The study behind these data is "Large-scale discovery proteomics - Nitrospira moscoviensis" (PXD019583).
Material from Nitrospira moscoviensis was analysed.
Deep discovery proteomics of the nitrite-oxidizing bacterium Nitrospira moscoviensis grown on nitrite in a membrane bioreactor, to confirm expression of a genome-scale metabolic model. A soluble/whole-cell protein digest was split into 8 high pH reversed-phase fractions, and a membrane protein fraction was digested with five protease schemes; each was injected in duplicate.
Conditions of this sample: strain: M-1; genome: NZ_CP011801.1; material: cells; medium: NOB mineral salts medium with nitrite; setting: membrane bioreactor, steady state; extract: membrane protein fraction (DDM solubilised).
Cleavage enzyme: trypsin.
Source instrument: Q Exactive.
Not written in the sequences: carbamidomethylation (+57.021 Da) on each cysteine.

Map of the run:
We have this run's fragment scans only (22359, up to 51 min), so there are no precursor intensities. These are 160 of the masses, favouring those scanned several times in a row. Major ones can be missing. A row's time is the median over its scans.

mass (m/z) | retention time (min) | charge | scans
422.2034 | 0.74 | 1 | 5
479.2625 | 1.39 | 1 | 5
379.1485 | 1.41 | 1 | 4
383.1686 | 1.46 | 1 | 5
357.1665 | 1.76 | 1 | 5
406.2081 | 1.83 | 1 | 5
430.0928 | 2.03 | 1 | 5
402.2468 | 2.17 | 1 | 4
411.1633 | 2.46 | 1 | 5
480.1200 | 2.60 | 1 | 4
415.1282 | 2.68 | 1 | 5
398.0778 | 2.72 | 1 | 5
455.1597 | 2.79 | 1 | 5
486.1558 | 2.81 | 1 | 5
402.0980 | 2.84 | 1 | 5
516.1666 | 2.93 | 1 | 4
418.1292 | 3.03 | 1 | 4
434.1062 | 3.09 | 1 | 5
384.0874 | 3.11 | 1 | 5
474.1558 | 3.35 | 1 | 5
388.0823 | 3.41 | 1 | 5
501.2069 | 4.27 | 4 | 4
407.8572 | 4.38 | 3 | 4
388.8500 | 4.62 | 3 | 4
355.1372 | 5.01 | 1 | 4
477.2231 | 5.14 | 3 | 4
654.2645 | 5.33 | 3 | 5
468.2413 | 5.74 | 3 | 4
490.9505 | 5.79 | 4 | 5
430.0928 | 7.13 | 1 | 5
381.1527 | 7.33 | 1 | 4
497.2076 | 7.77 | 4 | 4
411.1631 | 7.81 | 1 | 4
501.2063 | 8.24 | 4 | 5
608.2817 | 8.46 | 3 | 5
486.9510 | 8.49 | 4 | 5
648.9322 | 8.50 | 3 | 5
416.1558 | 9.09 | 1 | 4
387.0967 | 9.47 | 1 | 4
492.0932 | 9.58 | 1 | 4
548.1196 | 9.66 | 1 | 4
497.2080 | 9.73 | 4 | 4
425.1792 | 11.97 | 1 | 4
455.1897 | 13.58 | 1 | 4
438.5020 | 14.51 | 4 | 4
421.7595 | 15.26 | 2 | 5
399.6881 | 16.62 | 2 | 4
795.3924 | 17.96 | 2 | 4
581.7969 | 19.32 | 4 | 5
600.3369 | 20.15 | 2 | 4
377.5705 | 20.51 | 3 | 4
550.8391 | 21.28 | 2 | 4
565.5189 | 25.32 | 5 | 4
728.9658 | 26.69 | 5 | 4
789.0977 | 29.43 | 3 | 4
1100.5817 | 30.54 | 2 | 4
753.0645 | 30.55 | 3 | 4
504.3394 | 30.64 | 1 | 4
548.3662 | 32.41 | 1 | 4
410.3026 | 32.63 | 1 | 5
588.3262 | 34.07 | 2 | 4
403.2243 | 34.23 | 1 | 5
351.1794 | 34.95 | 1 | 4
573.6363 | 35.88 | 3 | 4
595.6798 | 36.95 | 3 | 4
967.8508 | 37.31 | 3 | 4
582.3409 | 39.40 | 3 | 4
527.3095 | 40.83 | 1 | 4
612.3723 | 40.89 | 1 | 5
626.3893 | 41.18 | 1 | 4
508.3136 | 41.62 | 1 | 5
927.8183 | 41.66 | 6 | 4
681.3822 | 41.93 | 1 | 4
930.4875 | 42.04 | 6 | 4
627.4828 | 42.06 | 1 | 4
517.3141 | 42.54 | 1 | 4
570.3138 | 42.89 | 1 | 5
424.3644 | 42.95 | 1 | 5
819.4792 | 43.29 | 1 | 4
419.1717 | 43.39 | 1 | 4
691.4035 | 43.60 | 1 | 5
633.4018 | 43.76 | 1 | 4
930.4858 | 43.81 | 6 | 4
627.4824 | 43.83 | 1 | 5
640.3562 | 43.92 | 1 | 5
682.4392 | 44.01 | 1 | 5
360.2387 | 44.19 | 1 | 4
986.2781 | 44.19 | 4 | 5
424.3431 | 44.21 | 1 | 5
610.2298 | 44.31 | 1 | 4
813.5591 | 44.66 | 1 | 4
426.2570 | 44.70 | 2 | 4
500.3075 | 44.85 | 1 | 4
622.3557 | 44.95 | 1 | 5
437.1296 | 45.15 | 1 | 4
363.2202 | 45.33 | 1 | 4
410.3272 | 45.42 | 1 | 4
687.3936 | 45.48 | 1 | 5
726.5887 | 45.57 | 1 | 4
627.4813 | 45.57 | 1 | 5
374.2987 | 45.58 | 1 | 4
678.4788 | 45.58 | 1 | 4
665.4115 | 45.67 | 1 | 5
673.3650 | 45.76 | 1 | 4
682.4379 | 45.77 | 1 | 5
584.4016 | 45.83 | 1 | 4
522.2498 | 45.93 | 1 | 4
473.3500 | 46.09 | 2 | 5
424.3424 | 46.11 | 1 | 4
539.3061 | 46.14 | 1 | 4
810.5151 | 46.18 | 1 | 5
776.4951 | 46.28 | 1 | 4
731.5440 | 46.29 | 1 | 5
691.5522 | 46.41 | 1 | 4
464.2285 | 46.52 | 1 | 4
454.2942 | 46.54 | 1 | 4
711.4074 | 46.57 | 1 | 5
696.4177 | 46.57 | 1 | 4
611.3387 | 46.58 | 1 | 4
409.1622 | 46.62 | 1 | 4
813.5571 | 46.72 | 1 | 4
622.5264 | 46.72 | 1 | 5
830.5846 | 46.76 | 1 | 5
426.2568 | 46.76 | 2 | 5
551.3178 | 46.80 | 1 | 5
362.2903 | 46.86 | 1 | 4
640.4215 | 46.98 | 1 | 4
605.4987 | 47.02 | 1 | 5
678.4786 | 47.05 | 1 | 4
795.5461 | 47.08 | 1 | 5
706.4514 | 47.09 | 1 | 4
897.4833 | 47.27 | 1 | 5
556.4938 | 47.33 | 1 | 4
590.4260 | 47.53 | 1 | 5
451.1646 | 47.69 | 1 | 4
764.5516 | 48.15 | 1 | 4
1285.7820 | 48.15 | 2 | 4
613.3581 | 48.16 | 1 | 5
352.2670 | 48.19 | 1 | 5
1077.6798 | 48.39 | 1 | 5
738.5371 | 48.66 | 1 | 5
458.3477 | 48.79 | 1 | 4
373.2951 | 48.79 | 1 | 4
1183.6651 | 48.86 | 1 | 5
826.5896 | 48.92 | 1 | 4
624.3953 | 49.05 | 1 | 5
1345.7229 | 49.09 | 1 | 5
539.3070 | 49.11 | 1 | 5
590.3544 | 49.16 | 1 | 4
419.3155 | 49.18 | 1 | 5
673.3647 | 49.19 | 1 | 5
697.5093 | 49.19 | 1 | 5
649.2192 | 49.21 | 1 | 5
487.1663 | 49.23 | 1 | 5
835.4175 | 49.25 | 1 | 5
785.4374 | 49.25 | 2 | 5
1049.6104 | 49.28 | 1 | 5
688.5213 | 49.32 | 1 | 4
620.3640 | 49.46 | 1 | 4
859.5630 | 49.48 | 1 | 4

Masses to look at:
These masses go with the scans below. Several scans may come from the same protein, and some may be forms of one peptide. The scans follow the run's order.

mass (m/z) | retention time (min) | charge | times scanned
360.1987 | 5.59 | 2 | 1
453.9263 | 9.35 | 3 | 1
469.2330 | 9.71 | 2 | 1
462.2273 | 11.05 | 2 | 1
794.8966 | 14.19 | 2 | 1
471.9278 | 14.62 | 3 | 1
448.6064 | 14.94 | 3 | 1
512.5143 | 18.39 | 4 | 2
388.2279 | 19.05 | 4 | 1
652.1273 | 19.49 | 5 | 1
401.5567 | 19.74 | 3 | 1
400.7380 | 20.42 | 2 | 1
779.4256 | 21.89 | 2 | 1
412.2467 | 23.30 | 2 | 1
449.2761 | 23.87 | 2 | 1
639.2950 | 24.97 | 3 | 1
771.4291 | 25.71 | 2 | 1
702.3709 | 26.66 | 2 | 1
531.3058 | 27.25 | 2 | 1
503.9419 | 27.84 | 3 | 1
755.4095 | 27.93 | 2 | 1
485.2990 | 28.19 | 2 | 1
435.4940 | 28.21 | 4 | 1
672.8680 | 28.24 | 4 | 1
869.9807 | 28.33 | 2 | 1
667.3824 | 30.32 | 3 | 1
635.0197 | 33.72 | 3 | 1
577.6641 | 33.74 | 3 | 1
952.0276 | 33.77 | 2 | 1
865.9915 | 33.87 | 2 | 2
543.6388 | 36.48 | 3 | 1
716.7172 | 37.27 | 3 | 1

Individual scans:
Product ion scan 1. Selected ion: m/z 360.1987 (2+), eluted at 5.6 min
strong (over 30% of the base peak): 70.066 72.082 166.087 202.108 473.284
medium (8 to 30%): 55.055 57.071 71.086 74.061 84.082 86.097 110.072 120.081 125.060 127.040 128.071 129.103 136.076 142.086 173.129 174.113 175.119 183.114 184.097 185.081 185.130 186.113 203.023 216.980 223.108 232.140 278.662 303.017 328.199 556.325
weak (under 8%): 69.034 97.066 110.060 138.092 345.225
Assignment: VM(ox)GALGR 99%
Fragment matches: 175.119 = y(1) | 232.140 = y(2) | 345.225 = y(3) | 473.284 = y(5) | 328.199 = y(3)-NH3 | 183.114 = b(2)-CH4SO | 72.082 = Imm-V | 86.097 = Imm-L/I

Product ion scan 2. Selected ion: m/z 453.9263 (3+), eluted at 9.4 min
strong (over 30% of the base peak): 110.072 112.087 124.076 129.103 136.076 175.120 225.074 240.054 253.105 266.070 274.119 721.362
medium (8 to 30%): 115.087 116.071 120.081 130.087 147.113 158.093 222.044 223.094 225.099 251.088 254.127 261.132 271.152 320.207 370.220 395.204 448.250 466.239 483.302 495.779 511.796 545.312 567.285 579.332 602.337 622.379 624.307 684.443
Assignment: NRVIRPGTAGYR 99%
Fragment matches: 175.120 = y(1) | 395.204 = y(3) | 466.239 = y(4) | 567.285 = y(5) | 624.307 = y(6) | 721.362 = y(7) | 495.779 = y(9) 2+ | 545.312 = y(10) 2+ | 271.152 = b(2) | 370.220 = b(3) | 483.302 = b(4) | 320.207 = b(5) 2+ | 511.796 = b(10) 2+ | 158.093 = y(1)-NH3 | 254.127 = b(2)-NH3 | 622.379 = b(5)-NH3 | 448.250 = prec-NH3 3+ | 112.087 = Imm-R-NH3 | 136.076 = Imm-Y

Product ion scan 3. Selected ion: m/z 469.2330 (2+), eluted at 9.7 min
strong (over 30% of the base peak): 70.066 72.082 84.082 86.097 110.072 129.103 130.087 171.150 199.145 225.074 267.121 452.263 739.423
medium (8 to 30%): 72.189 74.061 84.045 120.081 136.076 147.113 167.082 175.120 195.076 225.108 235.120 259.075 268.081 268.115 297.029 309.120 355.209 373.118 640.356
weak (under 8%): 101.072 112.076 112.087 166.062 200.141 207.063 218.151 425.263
Assignment: (pyro)-QM(ox)NLPHAK 99%
Fragment matches: 147.113 = y(1) | 218.151 = y(2) | 355.209 = y(3) | 452.263 = y(4) | 259.075 = b(2) | 373.118 = b(3) | 129.103 = y(1)-H2O | 130.087 = y(1)-NH3 | 200.141 = y(2)-H2O | 195.076 = b(2)-CH4SO | 309.120 = b(3)-CH4SO | 84.045 = a(1) | 70.066 = Imm-P | 84.082 = Imm-K-NH3 | 86.097 = Imm-L/I | 101.072 = Imm-Q | 110.072 = Imm-H

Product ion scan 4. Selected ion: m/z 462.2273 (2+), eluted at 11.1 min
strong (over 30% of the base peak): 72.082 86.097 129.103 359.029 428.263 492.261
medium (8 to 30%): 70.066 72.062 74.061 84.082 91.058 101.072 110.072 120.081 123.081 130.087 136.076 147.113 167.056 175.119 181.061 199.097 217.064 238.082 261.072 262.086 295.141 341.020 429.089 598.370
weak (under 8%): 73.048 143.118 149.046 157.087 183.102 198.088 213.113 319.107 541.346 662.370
Assignment: M(ox)NGLGM(ox)IR 99%
Fragment matches: 175.119 = y(1) | 492.261 = y(4) | 662.370 = y(6) | 262.086 = b(2) | 319.107 = b(3) | 428.263 = y(4)-CH4SO | 541.346 = y(5)-CH4SO | 598.370 = y(6)-CH4SO | 198.088 = b(2)-CH4SO | 86.097 = Imm-L/I

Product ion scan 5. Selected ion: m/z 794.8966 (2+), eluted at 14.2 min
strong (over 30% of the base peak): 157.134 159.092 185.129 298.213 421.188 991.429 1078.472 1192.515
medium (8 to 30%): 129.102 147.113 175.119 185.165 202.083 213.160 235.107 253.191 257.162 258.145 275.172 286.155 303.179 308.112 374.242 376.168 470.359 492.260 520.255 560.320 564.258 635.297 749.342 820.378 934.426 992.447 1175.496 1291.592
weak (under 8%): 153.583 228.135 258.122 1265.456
Assignment: AIIVNSGNANACTGAR 99%
Fragment matches: 175.119 = y(1) | 303.179 = y(3) | 564.258 = y(5) | 635.297 = y(6) | 749.342 = y(7) | 820.378 = y(8) | 934.426 = y(9) | 991.429 = y(10) | 1078.472 = y(11) | 1192.515 = y(12) | 1291.592 = y(13) | 185.129 = b(2) | 298.213 = b(3) | 286.155 = y(3)-NH3 | 1175.496 = y(12)-NH3 | 157.134 = a(2) | 185.165 = IV-CO internal | 202.083 = NS internal | 213.160 = IV internal

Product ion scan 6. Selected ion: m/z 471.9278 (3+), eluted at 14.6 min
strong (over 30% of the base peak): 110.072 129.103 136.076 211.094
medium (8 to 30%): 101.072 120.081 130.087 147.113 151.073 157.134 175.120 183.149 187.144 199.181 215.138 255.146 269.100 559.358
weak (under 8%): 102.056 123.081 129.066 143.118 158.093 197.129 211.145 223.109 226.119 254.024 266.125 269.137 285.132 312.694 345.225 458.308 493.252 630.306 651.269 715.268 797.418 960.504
Assignment: SGVPIEQDKVSVR 60%; TILDANGAEALLGR 20%
Fragment matches (first sequence): 175.120 = y(1) | 960.504 = y(8) | 158.093 = y(1)-NH3 | 226.119 = b(3)-H2O | 101.072 = Imm-Q | 102.056 = Imm-E

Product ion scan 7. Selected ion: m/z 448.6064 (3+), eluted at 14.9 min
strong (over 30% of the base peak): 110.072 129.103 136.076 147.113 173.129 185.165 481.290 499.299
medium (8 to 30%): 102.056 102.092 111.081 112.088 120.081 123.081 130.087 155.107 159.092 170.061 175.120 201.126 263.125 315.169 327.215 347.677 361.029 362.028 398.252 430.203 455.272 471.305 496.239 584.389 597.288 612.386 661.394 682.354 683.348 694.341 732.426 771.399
Assignment: RVAATIATSNLVK 99%
Fragment matches: 147.113 = y(1) | 661.394 = y(6) | 732.426 = y(7) | 327.215 = b(3) | 398.252 = b(4) | 499.299 = b(5) | 612.386 = b(6) | 129.103 = y(1)-H2O | 130.087 = y(1)-NH3 | 120.081 = b(2)-NH3 2+ | 155.107 = b(3)-H2O 2+ | 481.290 = b(5)-H2O | 471.305 = a(5) | 584.389 = a(6) | 315.169 = SNL internal | 112.088 = Imm-R-NH3

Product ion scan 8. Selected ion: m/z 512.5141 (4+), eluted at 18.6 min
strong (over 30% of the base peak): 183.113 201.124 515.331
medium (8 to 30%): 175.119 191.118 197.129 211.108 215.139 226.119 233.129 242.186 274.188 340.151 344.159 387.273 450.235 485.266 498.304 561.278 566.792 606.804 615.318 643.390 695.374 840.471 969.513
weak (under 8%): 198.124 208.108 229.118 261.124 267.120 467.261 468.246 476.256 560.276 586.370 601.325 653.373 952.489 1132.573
Assignment: unknown

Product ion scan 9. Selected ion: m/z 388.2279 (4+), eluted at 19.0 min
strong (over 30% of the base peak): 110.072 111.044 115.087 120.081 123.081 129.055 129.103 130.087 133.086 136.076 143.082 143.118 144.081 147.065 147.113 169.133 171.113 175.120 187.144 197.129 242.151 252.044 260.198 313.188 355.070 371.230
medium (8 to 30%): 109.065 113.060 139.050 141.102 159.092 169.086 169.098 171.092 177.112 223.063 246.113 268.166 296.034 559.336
Assignment: VAAAPVM(ox)LDRLHLK 90%
Fragment matches: 147.113 = y(1) | 260.198 = y(2) | 171.113 = b(2) | 242.151 = b(3) | 313.188 = b(4) | 129.103 = y(1)-H2O | 130.087 = y(1)-NH3 | 143.118 = a(2) | 268.166 = APV internal | 110.072 = Imm-H

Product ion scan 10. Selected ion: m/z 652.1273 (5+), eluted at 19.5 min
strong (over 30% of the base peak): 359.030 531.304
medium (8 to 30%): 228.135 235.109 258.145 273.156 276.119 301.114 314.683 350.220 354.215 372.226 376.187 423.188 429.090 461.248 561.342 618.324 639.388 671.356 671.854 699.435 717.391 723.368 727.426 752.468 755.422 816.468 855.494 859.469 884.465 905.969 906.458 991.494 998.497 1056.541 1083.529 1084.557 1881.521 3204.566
Assignment: FRVQPVQM(ox)AADGGAPEKDNRPDDIVAGQTR via the M+2 peak 90%
Fragment matches: 461.248 = y(4) | 859.469 = y(8) | 671.356 = y(12) 2+ | 905.969 = y(16) 2+ | 998.497 = y(19) 2+ | 531.304 = b(4) | 314.683 = b(5) 2+ | 727.426 = b(6) | 855.494 = b(7) | 1056.541 = b(9)-NH3 | 1083.529 = b(20)-H2O 2+ | 699.435 = a(6) | 228.135 = VAG internal | 301.114 = ADGG internal | 671.854 = y(12) 2+ M+1

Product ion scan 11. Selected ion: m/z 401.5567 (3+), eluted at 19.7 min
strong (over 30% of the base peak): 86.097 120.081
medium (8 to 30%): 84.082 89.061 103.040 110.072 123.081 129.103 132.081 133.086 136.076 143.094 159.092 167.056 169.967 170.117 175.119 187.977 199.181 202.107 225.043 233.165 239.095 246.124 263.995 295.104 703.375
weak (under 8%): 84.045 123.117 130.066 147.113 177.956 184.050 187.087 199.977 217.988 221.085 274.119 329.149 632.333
Assignment: unknown

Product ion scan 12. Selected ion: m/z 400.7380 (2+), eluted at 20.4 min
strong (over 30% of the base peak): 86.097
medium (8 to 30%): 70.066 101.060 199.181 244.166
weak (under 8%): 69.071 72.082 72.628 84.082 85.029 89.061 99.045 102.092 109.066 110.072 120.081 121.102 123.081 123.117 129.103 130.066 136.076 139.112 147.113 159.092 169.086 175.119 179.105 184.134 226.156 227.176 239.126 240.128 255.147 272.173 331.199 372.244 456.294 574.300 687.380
Assignment: ILGWSPK 98%
Fragment matches: 147.113 = y(1) | 244.166 = y(2) | 331.199 = y(3) | 574.300 = y(5) | 687.380 = y(6) | 227.176 = b(2) | 129.103 = y(1)-H2O | 226.156 = y(2)-H2O | 199.181 = a(2) | 70.066 = Imm-P | 84.082 = Imm-K-NH3 | 86.097 = Imm-L/I | 159.092 = Imm-W

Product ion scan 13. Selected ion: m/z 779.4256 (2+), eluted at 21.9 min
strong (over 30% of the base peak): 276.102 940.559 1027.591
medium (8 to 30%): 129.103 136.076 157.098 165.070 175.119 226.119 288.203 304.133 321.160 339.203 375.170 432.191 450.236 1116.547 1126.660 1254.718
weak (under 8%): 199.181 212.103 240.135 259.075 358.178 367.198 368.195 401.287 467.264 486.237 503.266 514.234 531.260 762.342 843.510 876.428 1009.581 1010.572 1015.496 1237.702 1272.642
Assignment: GVM(ox)QVSPGSNALIIR 99%
Fragment matches: 175.119 = y(1) | 288.203 = y(2) | 401.287 = y(3) | 843.510 = y(8) | 940.559 = y(9) | 1027.591 = y(10) | 1126.660 = y(11) | 1254.718 = y(12) | 157.098 = b(2) | 304.133 = b(3) | 432.191 = b(4) | 531.260 = b(5) | 1009.581 = y(10)-H2O | 1010.572 = y(10)-NH3 | 1237.702 = y(12)-NH3 | 240.135 = b(3)-CH4SO | 368.195 = b(4)-CH4SO | 467.264 = b(5)-CH4SO | 514.234 = b(5)-NH3 | 129.103 = a(2) | 503.266 = a(5) | 276.102 = M(ox)Q internal | 375.170 = VM(ox)Q internal

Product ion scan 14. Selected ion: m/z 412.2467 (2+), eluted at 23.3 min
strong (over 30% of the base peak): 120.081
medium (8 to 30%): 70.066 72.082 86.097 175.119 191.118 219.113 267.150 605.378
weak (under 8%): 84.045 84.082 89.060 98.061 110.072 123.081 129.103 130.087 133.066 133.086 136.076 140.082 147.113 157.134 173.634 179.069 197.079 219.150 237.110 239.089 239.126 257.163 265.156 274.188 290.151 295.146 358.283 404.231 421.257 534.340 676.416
Assignment: FAALFVR 99%
Fragment matches: 175.119 = y(1) | 274.188 = y(2) | 421.257 = y(3) | 534.340 = y(4) | 605.378 = y(5) | 676.416 = y(6) | 219.113 = b(2) | 290.151 = b(3) | 257.163 = y(2)-NH3 | 404.231 = y(3)-NH3 | 191.118 = a(2) | 72.082 = Imm-V | 86.097 = Imm-L/I | 120.081 = Imm-F

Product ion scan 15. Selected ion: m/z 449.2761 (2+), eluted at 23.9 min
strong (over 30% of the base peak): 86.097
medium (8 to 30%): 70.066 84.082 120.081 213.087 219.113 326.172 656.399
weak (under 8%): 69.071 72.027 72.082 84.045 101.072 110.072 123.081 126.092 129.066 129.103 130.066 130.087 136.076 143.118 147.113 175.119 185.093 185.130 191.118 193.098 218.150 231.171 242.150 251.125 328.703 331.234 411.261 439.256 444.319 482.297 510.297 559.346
Assignment: AGIPDLLAK 99%
Fragment matches: 147.113 = y(1) | 218.150 = y(2) | 331.234 = y(3) | 444.319 = y(4) | 559.346 = y(5) | 656.399 = y(6) | 328.703 = y(6) 2+ | 129.066 = b(2) | 242.150 = b(3) | 129.103 = y(1)-H2O | 130.087 = y(1)-NH3 | 101.072 = a(2) | 185.093 = PD-CO internal | 185.130 = LA internal | 213.087 = PD internal | 326.172 = IPD internal | 439.256 = IPDL internal | 510.297 = PDLLA internal | 70.066 = Imm-P | 84.082 = Imm-K-NH3 | 86.097 = Imm-L/I

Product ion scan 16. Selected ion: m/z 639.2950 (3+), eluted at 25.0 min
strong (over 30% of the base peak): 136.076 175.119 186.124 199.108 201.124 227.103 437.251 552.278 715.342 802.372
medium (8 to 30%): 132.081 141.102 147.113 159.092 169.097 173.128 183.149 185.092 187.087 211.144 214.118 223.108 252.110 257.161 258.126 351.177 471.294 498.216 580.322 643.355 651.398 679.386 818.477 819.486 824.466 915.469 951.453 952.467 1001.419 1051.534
Assignment: AAAHM(ox)WTTDLSYDYVR 99%
Fragment matches: 175.119 = y(1) | 437.251 = y(3) | 552.278 = y(4) | 715.342 = y(5) | 802.372 = y(6) | 915.469 = y(7) | 214.118 = b(3) | 351.177 = b(4) | 498.216 = b(5) | 1001.419 = b(9) | 257.161 = y(2)-NH3 | 186.124 = a(3) | 173.128 = LS-CO internal | 201.124 = LS internal | 136.076 = Imm-Y | 159.092 = Imm-W

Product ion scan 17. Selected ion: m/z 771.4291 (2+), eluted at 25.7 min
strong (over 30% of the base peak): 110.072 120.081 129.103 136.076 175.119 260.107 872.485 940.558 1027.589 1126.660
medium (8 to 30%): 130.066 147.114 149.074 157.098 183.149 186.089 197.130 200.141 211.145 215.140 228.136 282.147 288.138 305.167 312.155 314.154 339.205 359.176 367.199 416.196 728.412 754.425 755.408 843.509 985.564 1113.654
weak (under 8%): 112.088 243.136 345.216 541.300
Against scan 13, the neutral mass is about 15.99 Da lighter. The peaks in common include scan 13's b(2), y(1), y(8), y(9), y(10) and y(11). Moved by the same mass: scan 13's b(3) to 288.138, b(4) to 416.196.
Assignment: GVMQVSPGSNALIIR 99%
Fragment matches: 175.119 = y(1) | 843.509 = y(8) | 940.558 = y(9) | 1027.589 = y(10) | 1126.660 = y(11) | 157.098 = b(2) | 288.138 = b(3) | 416.196 = b(4) | 129.103 = a(2) | 186.089 = NA internal | 200.141 = QV-CO internal | 228.136 = QV internal | 260.107 = MQ internal | 359.176 = VMQ internal | 112.088 = Imm-R-NH3

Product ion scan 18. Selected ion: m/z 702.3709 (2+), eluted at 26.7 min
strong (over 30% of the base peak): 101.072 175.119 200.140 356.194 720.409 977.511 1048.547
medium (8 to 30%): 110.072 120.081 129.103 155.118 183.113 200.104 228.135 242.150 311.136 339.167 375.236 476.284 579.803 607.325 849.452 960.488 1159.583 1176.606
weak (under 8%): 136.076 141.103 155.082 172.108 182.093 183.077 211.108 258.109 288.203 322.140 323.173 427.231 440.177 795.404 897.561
Assignment: NLQAQELMTSLR 99%
Fragment matches: 175.119 = y(1) | 288.203 = y(2) | 375.236 = y(3) | 476.284 = y(4) | 607.325 = y(5) | 720.409 = y(6) | 849.452 = y(7) | 977.511 = y(8) | 1048.547 = y(9) | 1176.606 = y(10) | 228.135 = b(2) | 356.194 = b(3) | 427.231 = b(4) | 960.488 = y(8)-NH3 | 1159.583 = y(10)-NH3 | 579.803 = y(10)-H2O 2+ | 211.108 = b(2)-NH3 | 339.167 = b(3)-NH3 | 200.140 = a(2) | 172.108 = QA-CO internal | 200.104 = QA internal | 242.150 = LQ internal | 258.109 = QE internal | 101.072 = Imm-Q

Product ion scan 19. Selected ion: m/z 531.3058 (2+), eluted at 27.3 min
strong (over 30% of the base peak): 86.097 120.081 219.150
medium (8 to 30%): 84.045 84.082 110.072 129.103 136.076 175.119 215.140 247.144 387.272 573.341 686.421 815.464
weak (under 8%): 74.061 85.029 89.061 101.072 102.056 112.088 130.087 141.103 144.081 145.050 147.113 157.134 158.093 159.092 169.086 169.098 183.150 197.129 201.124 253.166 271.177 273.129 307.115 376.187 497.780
Assignment: FVEIADVIR 99%
Fragment matches: 175.119 = y(1) | 387.272 = y(3) | 573.341 = y(5) | 686.421 = y(6) | 815.464 = y(7) | 247.144 = b(2) | 376.187 = b(3) | 158.093 = y(1)-NH3 | 271.177 = y(2)-NH3 | 219.150 = a(2) | 84.045 = Imm-E-H2O | 86.097 = Imm-L/I | 102.056 = Imm-E | 112.088 = Imm-R-NH3 | 120.081 = Imm-F

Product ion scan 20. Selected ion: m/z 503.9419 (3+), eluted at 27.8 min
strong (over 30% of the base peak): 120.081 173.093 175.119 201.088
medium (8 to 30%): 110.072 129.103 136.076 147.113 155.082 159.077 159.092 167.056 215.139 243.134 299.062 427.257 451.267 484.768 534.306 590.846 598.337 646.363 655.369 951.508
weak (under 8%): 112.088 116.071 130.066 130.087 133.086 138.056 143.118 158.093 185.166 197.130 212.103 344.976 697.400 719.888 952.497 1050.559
Assignment: AEELVDRVFYIR 99%
Fragment matches: 175.119 = y(1) | 451.267 = y(3) | 598.337 = y(4) | 697.400 = y(5) | 427.257 = y(6) 2+ | 484.768 = y(7) 2+ | 534.306 = y(8) 2+ | 590.846 = y(9) 2+ | 655.369 = y(10) 2+ | 719.888 = y(11) 2+ | 201.088 = b(2) | 158.093 = y(1)-NH3 | 951.508 = y(7)-NH3 | 646.363 = y(10)-H2O 2+ | 173.093 = a(2) | 215.139 = EL-CO internal | 243.134 = EL internal | 112.088 = Imm-R-NH3 | 120.081 = Imm-F | 136.076 = Imm-Y

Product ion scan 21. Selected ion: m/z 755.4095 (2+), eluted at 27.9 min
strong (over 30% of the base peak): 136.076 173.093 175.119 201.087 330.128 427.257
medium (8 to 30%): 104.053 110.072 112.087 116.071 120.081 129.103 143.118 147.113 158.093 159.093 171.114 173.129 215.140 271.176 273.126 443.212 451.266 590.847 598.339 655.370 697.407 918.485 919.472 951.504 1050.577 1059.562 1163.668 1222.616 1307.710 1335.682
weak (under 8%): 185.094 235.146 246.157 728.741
Same neutral mass as scan 20, at another charge and at about the same time. Shared peaks include scan 20's b(2), y(1), y(3), y(4), y(5), y(6) 2+, y(9) 2+ and y(10) 2+.
Assignment: AEELVDRVFYIR 99%
Fragment matches: 175.119 = y(1) | 451.266 = y(3) | 598.339 = y(4) | 697.407 = y(5) | 427.257 = y(6) 2+ | 590.847 = y(9) 2+ | 655.370 = y(10) 2+ | 201.087 = b(2) | 330.128 = b(3) | 443.212 = b(4) | 1059.562 = b(9) | 1222.616 = b(10) | 1335.682 = b(11) | 158.093 = y(1)-NH3 | 271.176 = y(2)-NH3 | 951.504 = y(7)-NH3 | 1050.577 = y(8)-NH3 | 1163.668 = y(9)-NH3 | 173.093 = a(2) | 1307.710 = a(11) | 112.087 = Imm-R-NH3 | 120.081 = Imm-F | 136.076 = Imm-Y

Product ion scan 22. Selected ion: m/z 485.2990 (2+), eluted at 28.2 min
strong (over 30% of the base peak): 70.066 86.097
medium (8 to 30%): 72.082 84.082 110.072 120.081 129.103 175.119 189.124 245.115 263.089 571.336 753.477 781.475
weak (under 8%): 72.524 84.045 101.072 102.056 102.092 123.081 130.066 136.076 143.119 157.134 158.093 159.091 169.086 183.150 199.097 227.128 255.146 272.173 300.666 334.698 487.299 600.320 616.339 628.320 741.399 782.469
Assignment: no reliable match

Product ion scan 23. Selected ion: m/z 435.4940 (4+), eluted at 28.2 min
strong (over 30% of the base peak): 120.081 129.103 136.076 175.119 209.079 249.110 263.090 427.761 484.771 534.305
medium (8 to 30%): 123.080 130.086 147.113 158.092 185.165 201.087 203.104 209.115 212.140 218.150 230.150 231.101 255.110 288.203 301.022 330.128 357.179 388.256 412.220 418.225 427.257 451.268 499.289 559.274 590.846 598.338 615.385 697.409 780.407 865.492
Relative to scan 21, this peptide measures about 229.14 Da heavier. The peaks in common include that scan's y(1), y(3), y(4), y(5), y(6) 2+ and y(9) 2+. Moved by the same mass: that scan's b(3) to 559.274 (b(5) here).
Assignment: TKAEELVDRVFYIR 99%
Fragment matches: 175.119 = y(1) | 288.203 = y(2) | 451.268 = y(3) | 598.338 = y(4) | 697.409 = y(5) | 427.257 = y(6) 2+ | 484.771 = y(7) 2+ | 534.305 = y(8) 2+ | 590.846 = y(9) 2+ | 230.150 = b(2) | 559.274 = b(5) | 158.092 = y(1)-NH3 | 212.140 = b(2)-H2O | 412.220 = b(4)-H2O | 201.087 = AE internal | 330.128 = AEE internal | 120.081 = Imm-F | 136.076 = Imm-Y

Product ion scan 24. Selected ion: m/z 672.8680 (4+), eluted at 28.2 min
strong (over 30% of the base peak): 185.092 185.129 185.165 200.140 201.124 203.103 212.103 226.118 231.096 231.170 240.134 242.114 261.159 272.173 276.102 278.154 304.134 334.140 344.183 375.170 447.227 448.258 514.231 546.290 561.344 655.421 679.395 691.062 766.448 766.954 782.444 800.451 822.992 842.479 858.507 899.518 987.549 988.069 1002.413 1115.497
Assignment: GVM(ox)QVSPGSNALIIRETETKLAVMK 90%
Fragment matches: 278.154 = y(2) | 448.258 = y(4) | 561.344 = y(5) | 766.448 = y(13) 2+ | 822.992 = y(14) 2+ | 858.507 = y(15) 2+ | 987.549 = y(18) 2+ | 691.062 = y(19) 3+ | 304.134 = b(3) | 240.134 = b(3)-CH4SO | 514.231 = b(5)-NH3 | 242.114 = SPG internal | 375.170 = VM(ox)Q internal | 766.954 = y(13) 2+ M+1

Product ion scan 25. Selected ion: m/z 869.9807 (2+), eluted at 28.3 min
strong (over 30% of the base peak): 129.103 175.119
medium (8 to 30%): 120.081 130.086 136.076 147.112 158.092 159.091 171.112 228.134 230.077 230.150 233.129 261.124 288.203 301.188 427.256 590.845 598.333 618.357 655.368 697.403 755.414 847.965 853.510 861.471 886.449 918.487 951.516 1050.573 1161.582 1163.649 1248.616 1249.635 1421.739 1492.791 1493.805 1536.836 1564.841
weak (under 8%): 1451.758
Same neutral mass as scan 23, in a different charge state and at about the same time. Shared peaks include that scan's b(2), y(1), y(2), y(4), y(5) and y(9) 2+.
Assignment: TKAEELVDRVFYIR 99%
Fragment matches: 175.119 = y(1) | 288.203 = y(2) | 598.333 = y(4) | 697.403 = y(5) | 853.510 = y(6) | 590.845 = y(9) 2+ | 655.368 = y(10) 2+ | 755.414 = y(12) 2+ | 230.150 = b(2) | 301.188 = b(3) | 886.449 = b(8) | 1451.758 = b(12) | 1564.841 = b(13) | 158.092 = y(1)-NH3 | 951.516 = y(7)-NH3 | 1050.573 = y(8)-NH3 | 1163.649 = y(9)-NH3 | 1421.739 = y(11)-NH3 | 1492.791 = y(12)-NH3 | 1536.836 = a(13) | 861.471 = prec-NH3 2+ | 120.081 = Imm-F | 136.076 = Imm-Y | 1493.805 = y(12)-NH3 M+1

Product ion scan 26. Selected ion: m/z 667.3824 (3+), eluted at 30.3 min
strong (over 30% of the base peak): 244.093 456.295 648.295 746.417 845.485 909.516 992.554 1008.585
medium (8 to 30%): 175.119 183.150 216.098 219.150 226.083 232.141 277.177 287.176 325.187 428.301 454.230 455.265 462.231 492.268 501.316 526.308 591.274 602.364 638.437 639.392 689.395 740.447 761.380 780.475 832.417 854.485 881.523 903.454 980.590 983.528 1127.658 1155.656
Assignment: RLSVPINEVFVGSTGVIGR 99%
Fragment matches: 175.119 = y(1) | 232.141 = y(2) | 501.316 = y(5) | 602.364 = y(6) | 689.395 = y(7) | 746.417 = y(8) | 845.485 = y(9) | 992.554 = y(10) | 456.295 = b(4) | 277.177 = b(5) 2+ | 780.475 = b(7) | 909.516 = b(8) | 455.265 = b(8) 2+ | 1008.585 = b(9) | 1155.656 = b(10) | 428.301 = a(4) | 881.523 = a(8) | 980.590 = a(9) | 1127.658 = a(10) | 216.098 = NE-CO internal | 226.083 = NE-H2O internal | 244.093 = NE internal | 325.187 = PIN internal | 454.230 = PINE internal

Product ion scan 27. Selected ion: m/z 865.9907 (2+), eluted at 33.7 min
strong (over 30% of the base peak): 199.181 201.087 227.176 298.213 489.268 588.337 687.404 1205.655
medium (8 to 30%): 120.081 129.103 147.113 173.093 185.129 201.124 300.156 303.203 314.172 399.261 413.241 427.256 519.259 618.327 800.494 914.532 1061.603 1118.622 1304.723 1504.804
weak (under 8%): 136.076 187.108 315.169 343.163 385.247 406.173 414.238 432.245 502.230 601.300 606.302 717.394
Assignment: LIAEVSGFNIVVGEGVK 99%
Fragment matches: 147.113 = y(1) | 303.203 = y(3) | 432.245 = y(4) | 489.268 = y(5) | 588.337 = y(6) | 687.404 = y(7) | 800.494 = y(8) | 914.532 = y(9) | 1061.603 = y(10) | 1118.622 = y(11) | 1205.655 = y(12) | 1304.723 = y(13) | 1504.804 = y(15) | 227.176 = b(2) | 298.213 = b(3) | 427.256 = b(4) | 129.103 = y(1)-H2O | 414.238 = y(4)-H2O | 199.181 = a(2) | 399.261 = a(4) | 173.093 = AE-CO internal | 185.129 = IA internal | 187.108 = VS internal | 201.087 = AE internal | 300.156 = AEV internal | 314.172 = IAE internal | 343.163 = VGEG internal | 406.173 = SGFN internal | 413.241 = IAEV internal | 120.081 = Imm-F

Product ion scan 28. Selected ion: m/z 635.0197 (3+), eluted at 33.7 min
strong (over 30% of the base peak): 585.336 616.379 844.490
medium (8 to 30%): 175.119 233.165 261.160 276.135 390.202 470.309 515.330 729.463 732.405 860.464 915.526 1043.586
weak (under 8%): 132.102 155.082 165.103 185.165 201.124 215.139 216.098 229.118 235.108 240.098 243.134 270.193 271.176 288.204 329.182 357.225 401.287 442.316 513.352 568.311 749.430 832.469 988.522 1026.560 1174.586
Assignment: RISLDFQQADITNILR 99%
Fragment matches: 175.119 = y(1) | 288.204 = y(2) | 401.287 = y(3) | 515.330 = y(4) | 616.379 = y(5) | 729.463 = y(6) | 844.490 = y(7) | 915.526 = y(8) | 1043.586 = y(9) | 270.193 = b(2) | 357.225 = b(3) | 470.309 = b(4) | 585.336 = b(5) | 732.405 = b(6) | 860.464 = b(7) | 988.522 = b(8) | 1174.586 = b(10) | 271.176 = y(2)-NH3 | 1026.560 = y(9)-NH3 | 568.311 = b(5)-NH3 | 442.316 = a(4) | 832.469 = a(7) | 201.124 = IS internal | 215.139 = IT internal | 216.098 = TN internal | 229.118 = LD internal | 276.135 = FQ internal | 329.182 = ITN internal

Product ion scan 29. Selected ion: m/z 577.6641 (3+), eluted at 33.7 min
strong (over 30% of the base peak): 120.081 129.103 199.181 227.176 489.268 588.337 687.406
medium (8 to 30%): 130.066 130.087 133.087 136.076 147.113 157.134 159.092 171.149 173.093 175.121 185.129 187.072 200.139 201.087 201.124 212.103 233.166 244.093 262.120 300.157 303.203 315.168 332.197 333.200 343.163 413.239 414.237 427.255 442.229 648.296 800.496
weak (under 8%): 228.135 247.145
The same neutral mass as scan 27, at another charge and at about the same time. The peaks in common include scan 27's b(2), b(4), y(1), y(3), y(5), y(6), y(7) and y(8).
Assignment: LIAEVSGFNIVVGEGVK 99%
Fragment matches: 147.113 = y(1) | 303.203 = y(3) | 489.268 = y(5) | 588.337 = y(6) | 687.406 = y(7) | 800.496 = y(8) | 227.176 = b(2) | 427.255 = b(4) | 129.103 = y(1)-H2O | 130.087 = y(1)-NH3 | 414.237 = y(4)-H2O | 199.181 = a(2) | 157.134 = IA-CO internal | 173.093 = AE-CO internal | 185.129 = IA internal | 187.072 = GE internal | 200.139 = NI-CO internal | 201.087 = AE internal | 228.135 = NI internal | 244.093 = GEG internal | 262.120 = FN internal | 300.157 = AEV internal | 343.163 = VGEG internal | 413.239 = IAEV internal | 120.081 = Imm-F

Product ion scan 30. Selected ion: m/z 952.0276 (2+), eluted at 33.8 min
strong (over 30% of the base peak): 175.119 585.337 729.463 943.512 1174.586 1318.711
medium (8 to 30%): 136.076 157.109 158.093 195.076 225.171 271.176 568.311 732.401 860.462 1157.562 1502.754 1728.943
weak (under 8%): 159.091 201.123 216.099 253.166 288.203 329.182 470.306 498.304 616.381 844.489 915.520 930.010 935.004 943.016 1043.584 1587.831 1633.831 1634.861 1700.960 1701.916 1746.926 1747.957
Same neutral mass as scan 28, at another charge and at about the same time. Recurring here: scan 28's b(10), y(1), y(2), y(5), y(6), y(7), y(8) and y(9).
Assignment: RISLDFQQADITNILR 99%
Fragment matches: 175.119 = y(1) | 288.203 = y(2) | 616.381 = y(5) | 729.463 = y(6) | 844.489 = y(7) | 915.520 = y(8) | 1043.584 = y(9) | 1318.711 = y(11) | 1633.831 = y(14) | 1746.926 = y(15) | 470.306 = b(4) | 585.337 = b(5) | 732.401 = b(6) | 860.462 = b(7) | 1174.586 = b(10) | 1502.754 = b(13) | 1728.943 = b(15) | 157.109 = y(1)-H2O | 158.093 = y(1)-NH3 | 271.176 = y(2)-NH3 | 498.304 = y(4)-NH3 | 253.166 = b(2)-NH3 | 568.311 = b(5)-NH3 | 1157.562 = b(10)-NH3 | 943.016 = prec-H2O 2+ | 943.512 = prec-NH3 2+ | 201.123 = IS internal | 216.099 = TN internal | 329.182 = ITN internal

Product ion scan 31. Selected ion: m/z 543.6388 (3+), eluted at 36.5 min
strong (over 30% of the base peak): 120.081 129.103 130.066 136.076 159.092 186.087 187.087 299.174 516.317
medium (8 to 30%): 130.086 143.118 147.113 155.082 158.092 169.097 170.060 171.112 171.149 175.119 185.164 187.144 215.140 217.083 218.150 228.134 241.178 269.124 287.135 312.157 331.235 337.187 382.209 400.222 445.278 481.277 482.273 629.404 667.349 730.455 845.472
Assignment: QGTIVWVDTLANIAK 99%
Fragment matches: 147.113 = y(1) | 218.150 = y(2) | 331.235 = y(3) | 445.278 = y(4) | 516.317 = y(5) | 629.404 = y(6) | 730.455 = y(7) | 845.472 = y(8) | 186.087 = b(2) | 287.135 = b(3) | 400.222 = b(4) | 129.103 = y(1)-H2O | 130.086 = y(1)-NH3 | 269.124 = b(3)-H2O | 382.209 = b(4)-H2O | 481.277 = b(5)-H2O | 667.349 = b(6)-H2O | 158.092 = a(2) | 187.144 = TI-CO internal | 215.140 = TI internal | 217.083 = DT internal | 228.134 = NI internal | 299.174 = LAN internal | 159.092 = Imm-W

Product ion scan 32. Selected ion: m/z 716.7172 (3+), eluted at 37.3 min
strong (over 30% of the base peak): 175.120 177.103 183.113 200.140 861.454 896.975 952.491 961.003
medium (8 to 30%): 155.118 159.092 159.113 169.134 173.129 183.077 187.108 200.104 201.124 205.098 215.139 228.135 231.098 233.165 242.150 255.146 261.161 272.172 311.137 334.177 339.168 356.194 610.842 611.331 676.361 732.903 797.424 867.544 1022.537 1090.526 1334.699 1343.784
Compared with scan 18, the neutral mass is about 744.40 Da heavier. Shared peaks include scan 18's b(2), b(3) and y(1).
Assignment: NLQAQELMTSLRQYLSPR 90%
Fragment matches: 175.120 = y(1) | 272.172 = y(2) | 610.842 = y(10) 2+ | 676.361 = y(11) 2+ | 732.903 = y(12) 2+ | 861.454 = y(14) 2+ | 896.975 = y(15) 2+ | 961.003 = y(16) 2+ | 228.135 = b(2) | 356.194 = b(3) | 797.424 = b(7) | 255.146 = y(2)-NH3 | 1334.699 = y(11)-NH3 | 952.491 = y(16)-NH3 2+ | 339.168 = b(3)-NH3 | 200.140 = a(2) | 173.129 = SL-CO internal | 183.113 = SL-H2O internal | 200.104 = QA internal | 201.124 = SL internal | 242.150 = LQ internal

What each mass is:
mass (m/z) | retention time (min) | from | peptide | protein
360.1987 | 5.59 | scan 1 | VM(ox)GALGR | argJ
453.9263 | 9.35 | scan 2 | NRVIRPGTAGYR | argJ
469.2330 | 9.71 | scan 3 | (pyro)-QM(ox)NLPHAK | Outer membrane lipoprotein BamD-like domain-containing protein (A0A0K2GJT9)
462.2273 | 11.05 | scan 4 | M(ox)NGLGM(ox)IR | Putative Type IV pili biogenesis protein PilQ (A0A0K2G9X9)
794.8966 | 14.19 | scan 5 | AIIVNSGNANACTGAR | argJ
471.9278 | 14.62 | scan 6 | SGVPIEQDKVSVR (uncertain) | argJ, if the peptide is right
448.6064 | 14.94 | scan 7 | RVAATIATSNLVK | argJ
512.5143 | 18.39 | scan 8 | no label | -
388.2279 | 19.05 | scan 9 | VAAAPVM(ox)LDRLHLK | argJ
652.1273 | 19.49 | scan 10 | FRVQPVQM(ox)AADGGAPEKDNRPDDIVAGQTR via the M+2 peak | Putative Type IV pili biogenesis protein PilQ (A0A0K2G9X9)
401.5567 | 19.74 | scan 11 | no label | -
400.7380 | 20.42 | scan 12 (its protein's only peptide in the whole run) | ILGWSPK | MUR (rests on one peptide)
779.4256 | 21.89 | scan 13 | GVM(ox)QVSPGSNALIIR | Putative Type IV pili biogenesis protein PilQ (A0A0K2G9X9)
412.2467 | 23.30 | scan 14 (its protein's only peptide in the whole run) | FAALFVR | Toxin-antitoxin system, toxin component, RelE family (A0A0K2GA31) (rests on one peptide)
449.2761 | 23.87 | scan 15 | AGIPDLLAK | argJ
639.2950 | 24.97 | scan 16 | AAAHM(ox)WTTDLSYDYVR | argJ
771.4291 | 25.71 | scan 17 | GVMQVSPGSNALIIR | Putative Type IV pili biogenesis protein PilQ (A0A0K2G9X9)
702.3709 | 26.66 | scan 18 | NLQAQELMTSLR | Putative Type IV pili biogenesis protein PilQ (A0A0K2G9X9)
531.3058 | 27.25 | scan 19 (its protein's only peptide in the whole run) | FVEIADVIR | dxr (rests on one peptide)
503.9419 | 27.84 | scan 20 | AEELVDRVFYIR | Putative Type IV pili biogenesis protein PilQ (A0A0K2G9X9)
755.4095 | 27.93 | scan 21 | AEELVDRVFYIR | Putative Type IV pili biogenesis protein PilQ (A0A0K2G9X9)
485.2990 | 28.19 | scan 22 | no label | -
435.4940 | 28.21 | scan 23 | TKAEELVDRVFYIR | Putative Type IV pili biogenesis protein PilQ (A0A0K2G9X9)
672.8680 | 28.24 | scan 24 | GVM(ox)QVSPGSNALIIRETETKLAVMK | Putative Type IV pili biogenesis protein PilQ (A0A0K2G9X9)
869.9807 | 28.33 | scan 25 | TKAEELVDRVFYIR | Putative Type IV pili biogenesis protein PilQ (A0A0K2G9X9)
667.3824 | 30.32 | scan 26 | RLSVPINEVFVGSTGVIGR | argJ
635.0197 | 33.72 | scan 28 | RISLDFQQADITNILR | Putative Type IV pili biogenesis protein PilQ (A0A0K2G9X9)
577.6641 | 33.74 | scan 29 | LIAEVSGFNIVVGEGVK | Putative Type IV pili biogenesis protein PilQ (A0A0K2G9X9)
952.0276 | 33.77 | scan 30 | RISLDFQQADITNILR | Putative Type IV pili biogenesis protein PilQ (A0A0K2G9X9)
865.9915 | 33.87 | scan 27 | LIAEVSGFNIVVGEGVK | Putative Type IV pili biogenesis protein PilQ (A0A0K2G9X9)
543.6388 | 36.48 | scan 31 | QGTIVWVDTLANIAK | Putative Type IV pili biogenesis protein PilQ (A0A0K2G9X9)
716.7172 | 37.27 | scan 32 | NLQAQELMTSLRQYLSPR | Putative Type IV pili biogenesis protein PilQ (A0A0K2G9X9)

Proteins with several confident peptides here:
- Scans 1, 2, 5, 7, 9, 15, 16 and 26: 8 peptides of Arginine biosynthesis bifunctional protein ArgJ (argJ, A0A0K2GBD1). These scans cover residues 51-64, 70-85, 100-118, 127-135, 240-251, 294-306, 319-325 and 379-394 of its 401 residues. Scan 6 may belong here too.
- Scans 4, 10, 13, 17, 18, 20, 21, 23, 24, 25, 27, 28, 29, 30, 31 and 32: 11 peptides of Putative Type IV pili biogenesis protein PilQ (NITMOv2_1246, A0A0K2G9X9). These scans cover residues 203-232, 237-269, 291-313 and 326-382 of its 656 residues.